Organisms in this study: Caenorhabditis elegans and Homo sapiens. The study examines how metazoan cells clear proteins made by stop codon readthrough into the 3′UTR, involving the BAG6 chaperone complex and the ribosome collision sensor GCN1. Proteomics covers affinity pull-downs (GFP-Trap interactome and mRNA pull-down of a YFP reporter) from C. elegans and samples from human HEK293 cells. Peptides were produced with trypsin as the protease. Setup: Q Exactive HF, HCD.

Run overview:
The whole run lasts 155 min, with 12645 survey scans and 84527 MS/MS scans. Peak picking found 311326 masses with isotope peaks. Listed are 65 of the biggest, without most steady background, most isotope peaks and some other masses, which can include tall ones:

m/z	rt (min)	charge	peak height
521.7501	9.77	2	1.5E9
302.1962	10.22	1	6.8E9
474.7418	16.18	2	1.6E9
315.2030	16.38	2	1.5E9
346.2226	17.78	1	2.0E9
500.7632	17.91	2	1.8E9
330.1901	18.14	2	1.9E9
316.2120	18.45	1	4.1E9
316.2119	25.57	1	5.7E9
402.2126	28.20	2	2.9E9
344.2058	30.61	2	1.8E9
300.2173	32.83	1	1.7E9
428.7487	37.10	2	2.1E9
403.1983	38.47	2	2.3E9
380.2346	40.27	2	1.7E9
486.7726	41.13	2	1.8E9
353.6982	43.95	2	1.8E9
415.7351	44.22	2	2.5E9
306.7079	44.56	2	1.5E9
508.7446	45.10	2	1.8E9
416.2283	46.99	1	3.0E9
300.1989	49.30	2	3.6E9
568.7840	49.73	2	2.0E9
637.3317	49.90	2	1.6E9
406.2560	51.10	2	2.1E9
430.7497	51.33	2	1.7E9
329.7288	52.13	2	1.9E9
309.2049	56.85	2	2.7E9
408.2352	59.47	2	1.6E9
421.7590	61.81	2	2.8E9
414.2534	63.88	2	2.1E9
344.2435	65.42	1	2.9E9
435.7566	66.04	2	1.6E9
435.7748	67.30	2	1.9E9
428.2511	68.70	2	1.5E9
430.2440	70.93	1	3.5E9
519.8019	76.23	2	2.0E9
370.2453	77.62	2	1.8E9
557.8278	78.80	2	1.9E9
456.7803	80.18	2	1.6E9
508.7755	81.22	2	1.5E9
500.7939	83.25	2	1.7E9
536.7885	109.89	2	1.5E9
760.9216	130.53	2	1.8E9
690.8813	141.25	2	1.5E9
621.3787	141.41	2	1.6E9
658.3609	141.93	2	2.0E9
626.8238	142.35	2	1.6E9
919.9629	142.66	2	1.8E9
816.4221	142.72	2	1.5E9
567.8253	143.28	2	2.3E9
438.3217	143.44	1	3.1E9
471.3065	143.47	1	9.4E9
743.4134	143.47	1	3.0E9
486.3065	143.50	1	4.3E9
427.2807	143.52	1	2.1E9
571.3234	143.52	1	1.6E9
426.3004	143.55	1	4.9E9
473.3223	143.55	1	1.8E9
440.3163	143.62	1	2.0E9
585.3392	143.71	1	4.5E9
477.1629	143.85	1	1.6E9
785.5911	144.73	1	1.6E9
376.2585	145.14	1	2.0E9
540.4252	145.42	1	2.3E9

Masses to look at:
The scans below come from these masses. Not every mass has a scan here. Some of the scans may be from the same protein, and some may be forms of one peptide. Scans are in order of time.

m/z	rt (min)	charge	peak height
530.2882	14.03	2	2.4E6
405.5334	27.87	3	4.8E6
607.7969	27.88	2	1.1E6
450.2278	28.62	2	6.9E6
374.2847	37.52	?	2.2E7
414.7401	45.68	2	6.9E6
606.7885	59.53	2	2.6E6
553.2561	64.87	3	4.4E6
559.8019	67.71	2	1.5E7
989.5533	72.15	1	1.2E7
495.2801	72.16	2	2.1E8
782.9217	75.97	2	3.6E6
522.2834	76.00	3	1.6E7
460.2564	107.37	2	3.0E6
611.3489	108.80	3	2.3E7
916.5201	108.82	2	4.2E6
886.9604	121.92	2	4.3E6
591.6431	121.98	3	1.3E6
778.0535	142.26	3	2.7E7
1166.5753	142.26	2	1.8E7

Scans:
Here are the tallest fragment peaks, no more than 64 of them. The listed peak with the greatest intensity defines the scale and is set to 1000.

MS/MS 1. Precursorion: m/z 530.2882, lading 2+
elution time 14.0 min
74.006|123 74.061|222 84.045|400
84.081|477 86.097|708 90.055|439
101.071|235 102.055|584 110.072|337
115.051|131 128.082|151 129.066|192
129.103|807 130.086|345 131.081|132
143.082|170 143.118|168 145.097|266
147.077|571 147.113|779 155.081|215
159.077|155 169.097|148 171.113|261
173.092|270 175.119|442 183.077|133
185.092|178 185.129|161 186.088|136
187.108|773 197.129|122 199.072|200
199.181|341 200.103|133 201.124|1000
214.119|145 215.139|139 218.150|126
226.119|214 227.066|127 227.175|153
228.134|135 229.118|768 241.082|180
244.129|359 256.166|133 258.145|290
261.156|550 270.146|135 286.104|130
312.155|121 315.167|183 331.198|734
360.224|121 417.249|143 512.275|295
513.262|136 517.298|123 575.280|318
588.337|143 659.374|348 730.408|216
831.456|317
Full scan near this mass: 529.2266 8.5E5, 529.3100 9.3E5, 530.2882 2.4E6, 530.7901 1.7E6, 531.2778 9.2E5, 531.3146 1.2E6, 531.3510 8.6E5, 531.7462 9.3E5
Candidates, best first:
* VETAAAK(cm)PSK (confidence 0.75)
From: Cytochrome b5 heme-binding domain-containing protein (cytb-5.2, O01816), if the peptide is right
Explained peaks:
74.061 → imm T
84.045 → imm E-18
84.081 → imm K-17
102.055 → imm E
129.103 → y1-18
130.086 → y1-17
147.113 → y1
201.124 → a2
214.119 → int AAA
226.119 → int TAA-18
229.118 → b2
244.129 → int TAA
312.155 → b3-18
315.167 → int TAAA
331.198 → y3
517.298 → y4
588.337 → y5
659.374 → y6
730.408 → y7
831.456 → y8

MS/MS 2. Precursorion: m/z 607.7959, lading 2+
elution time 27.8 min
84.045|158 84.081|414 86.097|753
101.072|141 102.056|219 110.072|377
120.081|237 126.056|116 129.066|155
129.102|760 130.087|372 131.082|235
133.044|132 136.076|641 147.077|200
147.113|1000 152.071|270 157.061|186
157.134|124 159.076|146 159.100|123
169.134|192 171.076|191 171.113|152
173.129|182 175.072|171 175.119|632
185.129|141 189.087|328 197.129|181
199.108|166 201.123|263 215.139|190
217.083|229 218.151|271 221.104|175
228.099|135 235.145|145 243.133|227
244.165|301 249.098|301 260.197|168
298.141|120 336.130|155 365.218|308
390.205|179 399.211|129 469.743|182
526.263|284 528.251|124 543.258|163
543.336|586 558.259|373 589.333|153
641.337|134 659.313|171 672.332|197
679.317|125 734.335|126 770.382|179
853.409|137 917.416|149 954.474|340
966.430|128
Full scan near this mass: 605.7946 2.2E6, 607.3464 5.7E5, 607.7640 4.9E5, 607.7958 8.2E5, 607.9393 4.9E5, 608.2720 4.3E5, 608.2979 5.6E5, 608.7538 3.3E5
Candidates, best first:
* VPTM(ox)EIESHR (confidence 0.99)
From: Dynein heavy chain, cytoplasmic (dhc-1, Q19020)
Explained peaks:
84.045 → imm E-18
86.097 → imm L/I
102.056 → imm E
110.072 → imm H
169.134 → a2
175.119 → y1
197.129 → b2
399.211 → y3
526.263 → y9-64^2
528.251 → y4
558.259 → y9^2
641.337 → y5
770.382 → y6
917.416 → y7

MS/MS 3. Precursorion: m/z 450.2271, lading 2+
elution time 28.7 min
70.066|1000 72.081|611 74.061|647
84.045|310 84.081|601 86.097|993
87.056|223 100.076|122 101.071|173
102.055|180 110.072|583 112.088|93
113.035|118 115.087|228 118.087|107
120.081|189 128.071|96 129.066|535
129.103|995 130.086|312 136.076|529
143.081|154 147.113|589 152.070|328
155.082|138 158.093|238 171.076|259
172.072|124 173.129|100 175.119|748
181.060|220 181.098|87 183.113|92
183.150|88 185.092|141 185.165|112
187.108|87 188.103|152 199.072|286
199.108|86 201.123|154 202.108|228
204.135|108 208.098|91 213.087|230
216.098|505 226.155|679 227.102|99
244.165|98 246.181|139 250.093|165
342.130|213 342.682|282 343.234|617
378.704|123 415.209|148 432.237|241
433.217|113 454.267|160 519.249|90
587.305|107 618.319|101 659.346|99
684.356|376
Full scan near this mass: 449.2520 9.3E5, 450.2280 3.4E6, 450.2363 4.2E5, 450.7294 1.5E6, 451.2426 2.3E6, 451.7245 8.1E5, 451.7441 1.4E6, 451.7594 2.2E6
Candidates, best first:
* TNPDEPKV (confidence 0.98)
From: Anion exchange protein (abts-1, B3WFV9)
Explained peaks:
70.066 → imm P
72.081 → imm V
74.061 → a1
84.045 → imm E-18
84.081 → imm K-17
87.056 → imm N
100.076 → y1-18
102.055 → imm E
118.087 → y1
188.103 → a2
199.072 → b2-17
216.098 → b2
246.181 → y2
342.130 → int PDE
342.682 → y6^2
343.234 → y3
454.267 → y4-18
587.305 → y5
684.356 → y6

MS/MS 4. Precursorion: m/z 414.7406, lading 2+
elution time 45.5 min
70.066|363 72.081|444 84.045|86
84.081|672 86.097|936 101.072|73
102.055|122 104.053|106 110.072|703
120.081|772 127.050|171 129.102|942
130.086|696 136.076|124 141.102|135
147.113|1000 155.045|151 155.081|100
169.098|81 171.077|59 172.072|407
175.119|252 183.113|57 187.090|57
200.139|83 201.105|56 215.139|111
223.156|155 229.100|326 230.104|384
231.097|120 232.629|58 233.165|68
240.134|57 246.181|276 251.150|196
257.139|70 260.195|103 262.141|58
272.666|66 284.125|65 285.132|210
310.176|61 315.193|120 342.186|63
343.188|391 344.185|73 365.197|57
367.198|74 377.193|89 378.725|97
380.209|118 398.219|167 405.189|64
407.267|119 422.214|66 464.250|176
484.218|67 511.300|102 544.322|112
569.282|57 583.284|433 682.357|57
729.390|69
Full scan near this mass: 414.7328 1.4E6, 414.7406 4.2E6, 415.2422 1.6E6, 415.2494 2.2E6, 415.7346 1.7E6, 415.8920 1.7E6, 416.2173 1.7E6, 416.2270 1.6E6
Candidates, best first:
* GNLHFLK (confidence 0.95)
From: Anion exchange protein (abts-1, B3WFV9)
Explained peaks:
84.081 → imm K-17
86.097 → imm L/I
110.072 → imm H
120.081 → imm F
129.102 → y1-18
130.086 → y1-17
147.113 → y1
155.045 → b2-17
172.072 → b2
260.195 → y2
272.666 → y4^2
398.219 → int LHF
405.189 → b4-17
407.267 → y3
422.214 → b4
511.300 → int LHFL
544.322 → y4
569.282 → b5
682.357 → b6

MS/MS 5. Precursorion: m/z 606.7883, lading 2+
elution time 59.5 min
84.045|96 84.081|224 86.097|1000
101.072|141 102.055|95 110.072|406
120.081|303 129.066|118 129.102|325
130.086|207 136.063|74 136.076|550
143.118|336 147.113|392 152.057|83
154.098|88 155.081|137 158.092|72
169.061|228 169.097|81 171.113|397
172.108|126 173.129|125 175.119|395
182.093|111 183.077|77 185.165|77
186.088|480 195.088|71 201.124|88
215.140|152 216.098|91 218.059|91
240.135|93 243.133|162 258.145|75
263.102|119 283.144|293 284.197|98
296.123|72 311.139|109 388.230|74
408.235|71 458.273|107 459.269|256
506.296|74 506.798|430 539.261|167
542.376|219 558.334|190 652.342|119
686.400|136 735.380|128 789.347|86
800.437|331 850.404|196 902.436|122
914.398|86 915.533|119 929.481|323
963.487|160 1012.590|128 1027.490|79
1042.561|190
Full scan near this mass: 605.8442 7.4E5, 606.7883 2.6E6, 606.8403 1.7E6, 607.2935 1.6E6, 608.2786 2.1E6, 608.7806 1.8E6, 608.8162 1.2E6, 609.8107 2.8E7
Candidates, best first:
* GQLDM(ox)INYSR (confidence 0.99)
From: Anion exchange protein (abts-1, B3WFV9)
Explained peaks:
84.045 → imm Q-17
86.097 → imm L/I
101.072 → imm Q
136.076 → imm Y
158.092 → a2
169.061 → b2-17
175.119 → y1
186.088 → b2
539.261 → y4
652.342 → y5
735.380 → y6-64
850.404 → y7-64
914.398 → y7
963.487 → y8-64
1027.490 → y8

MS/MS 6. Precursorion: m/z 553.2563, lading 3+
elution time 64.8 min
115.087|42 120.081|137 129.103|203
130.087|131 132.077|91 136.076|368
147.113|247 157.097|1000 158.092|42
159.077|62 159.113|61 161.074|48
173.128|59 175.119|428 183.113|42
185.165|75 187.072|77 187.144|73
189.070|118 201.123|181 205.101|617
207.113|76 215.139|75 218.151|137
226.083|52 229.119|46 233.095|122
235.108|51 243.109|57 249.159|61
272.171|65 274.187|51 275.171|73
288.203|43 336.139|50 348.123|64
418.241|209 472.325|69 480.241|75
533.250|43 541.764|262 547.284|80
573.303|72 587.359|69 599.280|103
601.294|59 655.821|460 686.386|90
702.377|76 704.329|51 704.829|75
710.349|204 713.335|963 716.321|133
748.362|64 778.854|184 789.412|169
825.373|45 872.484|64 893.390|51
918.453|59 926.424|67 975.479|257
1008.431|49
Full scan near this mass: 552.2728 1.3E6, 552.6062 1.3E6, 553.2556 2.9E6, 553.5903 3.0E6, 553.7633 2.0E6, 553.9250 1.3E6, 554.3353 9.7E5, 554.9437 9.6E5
Candidates, best first:
* TMDLDRTDYEGSVR (confidence 0.99)
From: Dynein heavy chain, cytoplasmic (dhc-1, Q19020)
Explained peaks:
136.076 → imm Y
158.092 → y1-17
159.077 → int EG-28
175.119 → y1
187.072 → int EG
201.123 → int DL-28
205.101 → a2
229.119 → int DL
233.095 → b2
274.187 → y2
348.123 → b3
418.241 → y4
533.250 → y9-17^2
541.764 → y9^2
547.284 → y5
599.280 → y10^2
655.821 → y11^2
704.329 → y12-18^2
704.829 → y12-18^2 13C
710.349 → y6
713.335 → y12^2
778.854 → y13^2
825.373 → y7
926.424 → y8

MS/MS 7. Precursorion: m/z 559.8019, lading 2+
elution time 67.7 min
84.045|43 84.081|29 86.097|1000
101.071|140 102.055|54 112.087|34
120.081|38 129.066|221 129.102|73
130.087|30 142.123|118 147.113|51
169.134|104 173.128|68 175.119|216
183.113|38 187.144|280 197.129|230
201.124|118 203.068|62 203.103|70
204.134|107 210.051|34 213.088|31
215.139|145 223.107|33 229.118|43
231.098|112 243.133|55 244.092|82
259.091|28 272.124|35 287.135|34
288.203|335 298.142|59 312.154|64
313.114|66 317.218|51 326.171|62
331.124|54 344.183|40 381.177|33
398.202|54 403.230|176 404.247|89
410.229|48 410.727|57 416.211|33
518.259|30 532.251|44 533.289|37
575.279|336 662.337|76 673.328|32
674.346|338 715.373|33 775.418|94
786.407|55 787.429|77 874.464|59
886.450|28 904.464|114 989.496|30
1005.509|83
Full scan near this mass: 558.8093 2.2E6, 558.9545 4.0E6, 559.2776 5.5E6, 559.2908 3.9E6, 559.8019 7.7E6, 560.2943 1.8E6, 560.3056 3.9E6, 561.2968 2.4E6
Candidates, best first:
* ITELEESIGK (confidence 0.99)
From: Dynein heavy chain, cytoplasmic (dhc-1, Q19020)
Explained peaks:
84.045 → imm E-18
84.081 → imm K-17
86.097 → imm L/I
102.055 → imm E
129.102 → y1-18
130.087 → y1-17
147.113 → y1
187.144 → a2
197.129 → b2-18
204.134 → y2
215.139 → b2
317.218 → y3
326.171 → b3-18
344.183 → b3
404.247 → y4
533.289 → y5
662.337 → y6
775.418 → y7
886.450 → y8-18
904.464 → y8
1005.509 → y9

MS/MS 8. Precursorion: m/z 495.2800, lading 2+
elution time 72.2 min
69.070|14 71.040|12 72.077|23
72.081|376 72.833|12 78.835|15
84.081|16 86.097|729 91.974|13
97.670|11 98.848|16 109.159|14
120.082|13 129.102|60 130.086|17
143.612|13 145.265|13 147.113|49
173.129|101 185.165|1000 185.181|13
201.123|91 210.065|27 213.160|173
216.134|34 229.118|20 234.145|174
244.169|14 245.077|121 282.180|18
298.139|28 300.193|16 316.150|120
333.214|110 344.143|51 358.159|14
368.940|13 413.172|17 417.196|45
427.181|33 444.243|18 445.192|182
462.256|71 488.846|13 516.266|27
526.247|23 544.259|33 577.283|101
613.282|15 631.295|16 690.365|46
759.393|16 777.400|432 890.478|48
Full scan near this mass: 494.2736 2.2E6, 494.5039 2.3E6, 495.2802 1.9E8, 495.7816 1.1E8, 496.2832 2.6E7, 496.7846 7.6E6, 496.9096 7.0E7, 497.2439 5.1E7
Candidates, best first:
* VISLDEVSK (confidence 0.99)
From: Cytochrome b5 heme-binding domain-containing protein (cytb-5.2, O01816)
Explained peaks:
72.081 → imm V
84.081 → imm K-17
86.097 → imm L/I
129.102 → y1-18
130.086 → y1-17
147.113 → y1
173.129 → int IS-28
185.165 → a2
201.123 → int IS
213.160 → b2
216.134 → y2-18
229.118 → int LD
234.145 → y2
245.077 → int DE
282.180 → b3-18
298.139 → int SLD-18
300.193 → b3
316.150 → int SLD
333.214 → y3
344.143 → int DEV
358.159 → int LDE
444.243 → y4-18
445.192 → int SLDE
462.256 → y4
577.283 → y5
690.365 → y6
759.393 → y7-18
777.400 → y7
890.478 → y8

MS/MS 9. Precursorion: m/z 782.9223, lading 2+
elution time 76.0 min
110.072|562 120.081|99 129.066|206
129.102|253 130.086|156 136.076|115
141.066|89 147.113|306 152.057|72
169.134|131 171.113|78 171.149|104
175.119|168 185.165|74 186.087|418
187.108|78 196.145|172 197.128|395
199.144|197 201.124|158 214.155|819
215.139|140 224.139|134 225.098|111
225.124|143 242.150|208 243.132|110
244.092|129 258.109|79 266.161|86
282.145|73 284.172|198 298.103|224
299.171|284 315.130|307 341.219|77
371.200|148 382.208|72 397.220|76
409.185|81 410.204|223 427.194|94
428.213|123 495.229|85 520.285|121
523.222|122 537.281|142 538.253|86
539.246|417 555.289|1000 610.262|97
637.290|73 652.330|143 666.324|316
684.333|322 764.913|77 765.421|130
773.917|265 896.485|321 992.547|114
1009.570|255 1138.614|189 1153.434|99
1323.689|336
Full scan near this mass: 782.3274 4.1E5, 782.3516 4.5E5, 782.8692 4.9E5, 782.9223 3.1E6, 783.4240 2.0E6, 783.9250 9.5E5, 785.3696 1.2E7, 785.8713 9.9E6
Candidates, best first:
* QIGQELLVEPSSHK (confidence 0.99)
From: Anion exchange protein (abts-1, B3WFV9)
Explained peaks:
110.072 → imm H
129.102 → y1-18
130.086 → y1-17
147.113 → y1
171.113 → int IG
186.087 → int GQ
214.155 → a2
215.139 → int EL-28
224.139 → b2-18
225.098 → int SH
225.124 → b2-17
242.150 → b2
243.132 → int EL
258.109 → int QE
266.161 → y2-18
282.145 → b3-17
284.172 → y2
299.171 → b3
315.130 → int GQE
371.200 → y3
409.185 → int PSSH
410.204 → b4-17
428.213 → int IGQE
537.281 → y5-18
539.246 → b5-17
555.289 → y5
652.330 → b6-17
666.324 → y6-18
684.333 → y6
765.421 → b7-17
773.917 → parent-18^2
896.485 → y8
992.547 → b9-18
1009.570 → y9
1138.614 → y10
1323.689 → y12

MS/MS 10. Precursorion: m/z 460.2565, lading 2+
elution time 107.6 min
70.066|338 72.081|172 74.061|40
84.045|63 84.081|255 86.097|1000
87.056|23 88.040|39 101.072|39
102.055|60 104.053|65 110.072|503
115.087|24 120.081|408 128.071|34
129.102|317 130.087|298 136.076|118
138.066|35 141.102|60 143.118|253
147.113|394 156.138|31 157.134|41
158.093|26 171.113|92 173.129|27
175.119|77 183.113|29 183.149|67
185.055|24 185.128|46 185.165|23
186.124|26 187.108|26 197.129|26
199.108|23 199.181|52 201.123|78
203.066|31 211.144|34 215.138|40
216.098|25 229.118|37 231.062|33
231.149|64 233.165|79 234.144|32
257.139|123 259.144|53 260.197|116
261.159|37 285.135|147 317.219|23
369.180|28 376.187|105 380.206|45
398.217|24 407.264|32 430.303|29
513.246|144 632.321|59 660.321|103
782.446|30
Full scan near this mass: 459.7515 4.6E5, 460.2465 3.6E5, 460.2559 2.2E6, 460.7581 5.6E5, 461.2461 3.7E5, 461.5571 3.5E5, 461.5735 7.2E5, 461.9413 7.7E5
Candidates, best first:
* HFLDFIK (confidence 0.99)
From: Dynein heavy chain, cytoplasmic (dhc-1, Q19020)
Explained peaks:
84.081 → imm K-17
86.097 → imm L/I
88.040 → imm D
110.072 → imm H
120.081 → imm F
129.102 → y1-18
130.087 → y1-17
147.113 → y1
201.123 → int LD-28
229.118 → int LD
233.165 → int FL-28
257.139 → a2
260.197 → y2
261.159 → int FL
285.135 → b2
376.187 → int FLD
380.206 → b3-18
398.217 → b3
407.264 → y3
513.246 → b4
782.446 → y6

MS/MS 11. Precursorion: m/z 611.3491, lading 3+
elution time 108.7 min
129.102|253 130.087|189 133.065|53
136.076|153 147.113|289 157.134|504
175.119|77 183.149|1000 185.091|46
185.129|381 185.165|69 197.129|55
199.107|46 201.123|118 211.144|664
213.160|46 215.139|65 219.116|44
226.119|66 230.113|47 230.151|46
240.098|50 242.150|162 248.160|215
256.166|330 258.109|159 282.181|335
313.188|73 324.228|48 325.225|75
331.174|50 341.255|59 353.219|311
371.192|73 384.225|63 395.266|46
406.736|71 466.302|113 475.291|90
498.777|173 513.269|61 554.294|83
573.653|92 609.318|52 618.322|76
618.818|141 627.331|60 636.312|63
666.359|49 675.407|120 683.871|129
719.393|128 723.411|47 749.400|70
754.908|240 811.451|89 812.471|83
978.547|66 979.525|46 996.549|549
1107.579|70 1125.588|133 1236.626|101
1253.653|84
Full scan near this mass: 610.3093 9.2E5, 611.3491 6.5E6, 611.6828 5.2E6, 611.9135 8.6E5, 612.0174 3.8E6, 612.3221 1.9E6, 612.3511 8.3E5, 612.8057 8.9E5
Candidates, best first:
* IPLAAIQEPSHSINLTK (confidence 0.99)
From: Anion exchange protein (abts-1, B3WFV9)
Explained peaks:
129.102 → y1-18
130.087 → y1-17
147.113 → y1
157.134 → int LA-28
183.149 → a2
185.091 → int PS
185.129 → int LA
197.129 → int LT-18
201.123 → int SI
211.144 → b2
215.139 → int LT
230.113 → int QE-28
230.151 → y2-18
240.098 → int QE-18
242.150 → int IQ
248.160 → y2
256.166 → int LAA
258.109 → int QE
282.181 → int PLA
313.188 → int AIQ
324.228 → b3
353.219 → int PLAA
371.192 → int IQE
384.225 → int AAIQ
395.266 → b4
406.736 → y7^2
466.302 → b5
475.291 → y4
498.777 → y9^2
554.294 → y10-18^2
573.653 → y16^3
618.322 → y11-18^2
618.818 → y11-17^2
627.331 → y11^2
636.312 → int PSHSIN
675.407 → y6
683.871 → y12^2
719.393 → y13^2
754.908 → y14^2
811.451 → y15^2
812.471 → y7
978.547 → y9-18
979.525 → y9-17
996.549 → y9
1107.579 → y10-18
1125.588 → y10
1236.626 → y11-17
1253.653 → y11

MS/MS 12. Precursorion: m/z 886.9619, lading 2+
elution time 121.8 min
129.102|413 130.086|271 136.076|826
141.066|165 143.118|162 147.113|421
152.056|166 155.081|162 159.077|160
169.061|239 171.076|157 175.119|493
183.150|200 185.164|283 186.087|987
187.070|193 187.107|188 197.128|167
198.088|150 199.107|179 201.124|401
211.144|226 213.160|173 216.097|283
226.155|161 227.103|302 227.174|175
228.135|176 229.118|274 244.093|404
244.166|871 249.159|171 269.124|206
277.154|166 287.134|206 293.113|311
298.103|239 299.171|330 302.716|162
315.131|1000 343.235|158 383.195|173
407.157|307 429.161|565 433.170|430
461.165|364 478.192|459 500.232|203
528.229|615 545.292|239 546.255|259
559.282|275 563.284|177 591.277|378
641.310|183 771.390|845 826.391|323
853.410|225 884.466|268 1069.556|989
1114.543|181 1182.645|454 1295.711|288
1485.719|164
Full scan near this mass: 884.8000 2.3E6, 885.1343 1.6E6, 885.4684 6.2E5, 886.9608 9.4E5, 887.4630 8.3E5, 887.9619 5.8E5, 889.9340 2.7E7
Candidates, best first:
* ANEYLIGQLPESDVPK (confidence 0.99)
From: Cytochrome b5 heme-binding domain-containing protein (cytb-5.2, O01816)
Explained peaks:
129.102 → y1-18
130.086 → y1-17
136.076 → imm Y
147.113 → y1
169.061 → b2-17
183.150 → int LP-28
186.087 → b2
197.128 → int VP
199.107 → int PE-28
211.144 → int LP
216.097 → int NE-28
226.155 → y2-18
227.103 → int PE
227.174 → int LI
244.093 → int NE
244.166 → y2
249.159 → int YL-28
277.154 → int YL
287.134 → a3
293.113 → int EY
298.103 → b3-17
299.171 → int IGQ
315.131 → b3
343.235 → y3
407.157 → int NEY
429.161 → int PESD
461.165 → b4-17
478.192 → b4
528.229 → int PESDV
545.292 → y5
563.284 → a5
591.277 → b5
771.390 → y7
884.466 → y8
1069.556 → y10
1182.645 → y11
1295.711 → y12

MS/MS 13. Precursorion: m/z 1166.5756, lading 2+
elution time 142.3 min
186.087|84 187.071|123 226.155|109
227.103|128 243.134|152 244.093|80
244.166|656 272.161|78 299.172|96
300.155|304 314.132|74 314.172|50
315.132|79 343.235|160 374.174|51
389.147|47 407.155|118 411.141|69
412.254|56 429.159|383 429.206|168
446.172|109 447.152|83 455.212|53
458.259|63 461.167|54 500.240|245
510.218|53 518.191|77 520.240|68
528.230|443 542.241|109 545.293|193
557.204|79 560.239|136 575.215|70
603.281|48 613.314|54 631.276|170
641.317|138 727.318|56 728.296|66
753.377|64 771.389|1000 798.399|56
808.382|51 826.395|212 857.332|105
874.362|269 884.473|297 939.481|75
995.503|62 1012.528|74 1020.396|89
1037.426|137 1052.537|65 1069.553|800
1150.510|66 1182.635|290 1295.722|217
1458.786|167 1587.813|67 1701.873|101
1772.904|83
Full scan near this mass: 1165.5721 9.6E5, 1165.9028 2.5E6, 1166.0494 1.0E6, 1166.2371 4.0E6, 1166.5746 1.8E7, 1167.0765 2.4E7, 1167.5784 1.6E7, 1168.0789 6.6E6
Against scan 12, the neutral mass is about 559.23 Da heavier. Shared peaks include that scan's y2, y3, y5, y7, y8, y10, y11 and y12. Shifted by that mass: that scan's b3 to 874.362 (b8 here), b4 to 1037.426 (b9 here), b5 to 1150.510 (b10 here).
Candidates, best first:
* DAIEMANEYLIGQLPESDVPK (confidence 0.99)
From: Cytochrome b5 heme-binding domain-containing protein (cytb-5.2, O01816)
Explained peaks:
186.087 → int AN
187.071 → b2
226.155 → y2-18
227.103 → int PE
243.134 → int IE
244.093 → int NE
244.166 → y2
272.161 → a3
299.172 → int IGQ
300.155 → b3
314.132 → int PES
314.172 → int AIE
315.132 → int ANE
343.235 → y3
374.174 → int IEM
389.147 → int NEY-18
407.155 → int NEY
412.254 → int LIGQ
429.159 → int PESD
446.172 → int EMAN
458.259 → y4
520.240 → int NEYL
528.230 → int PESDV
545.293 → y5
560.239 → b5
603.281 → a6
631.276 → b6
728.296 → b7-17
753.377 → y7-18
771.389 → y7
857.332 → b8-17
874.362 → b8
884.473 → y8
995.503 → y9-17
1012.528 → y9
1020.396 → b9-17
1037.426 → b9
1069.553 → y10
1150.510 → b10
1182.635 → y11
1295.722 → y12
1458.786 → y13
1701.873 → y15
1772.904 → y16

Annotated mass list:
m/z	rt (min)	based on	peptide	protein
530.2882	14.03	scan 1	VETAAAK(cm)PSK (uncertain)	cytb-5.2, if the peptide is right
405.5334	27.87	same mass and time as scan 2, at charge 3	VPTM(ox)EIESHR	dhc-1
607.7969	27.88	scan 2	VPTM(ox)EIESHR	dhc-1
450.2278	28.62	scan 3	TNPDEPKV	abts-1
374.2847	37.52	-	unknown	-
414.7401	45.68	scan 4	GNLHFLK	abts-1
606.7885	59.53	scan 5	GQLDM(ox)INYSR	abts-1
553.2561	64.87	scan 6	TMDLDRTDYEGSVR	dhc-1
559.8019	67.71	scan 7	ITELEESIGK	dhc-1
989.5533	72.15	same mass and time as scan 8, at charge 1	VISLDEVSK	cytb-5.2
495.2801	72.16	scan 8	VISLDEVSK	cytb-5.2
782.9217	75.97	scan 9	QIGQELLVEPSSHK	abts-1
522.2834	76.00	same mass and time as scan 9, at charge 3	QIGQELLVEPSSHK	abts-1
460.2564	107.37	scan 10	HFLDFIK	dhc-1
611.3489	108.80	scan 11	IPLAAIQEPSHSINLTK	abts-1
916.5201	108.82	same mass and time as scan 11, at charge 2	IPLAAIQEPSHSINLTK	abts-1
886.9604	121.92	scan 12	ANEYLIGQLPESDVPK	cytb-5.2
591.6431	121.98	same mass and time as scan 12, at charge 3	ANEYLIGQLPESDVPK	cytb-5.2
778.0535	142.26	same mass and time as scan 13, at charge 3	DAIEMANEYLIGQLPESDVPK	cytb-5.2
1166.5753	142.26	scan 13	DAIEMANEYLIGQLPESDVPK	cytb-5.2

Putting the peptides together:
- Scans 2, 6, 7 and 10: 4 peptides of Dynein heavy chain, cytoplasmic (dhc-1, Q19020). These scans cover residues 2494-2503, 3055-3068, 3118-3124 and 3380-3389 of its 4568 residues.
- Scans 3, 4, 5, 9 and 11: 5 peptides of Anion exchange protein (abts-1, B3WFV9). These scans cover residues 323-329, 458-471, 664-673, 1112-1128 and 1208-1215 of its 1215 residues.
- Scans 8, 12 and 13: 3 peptides of Cytochrome b5 heme-binding domain-containing protein (cytb-5.2, O01816). These scans cover residues 6-14 and 69-89 of its 141 residues. Scan 1 may belong here too.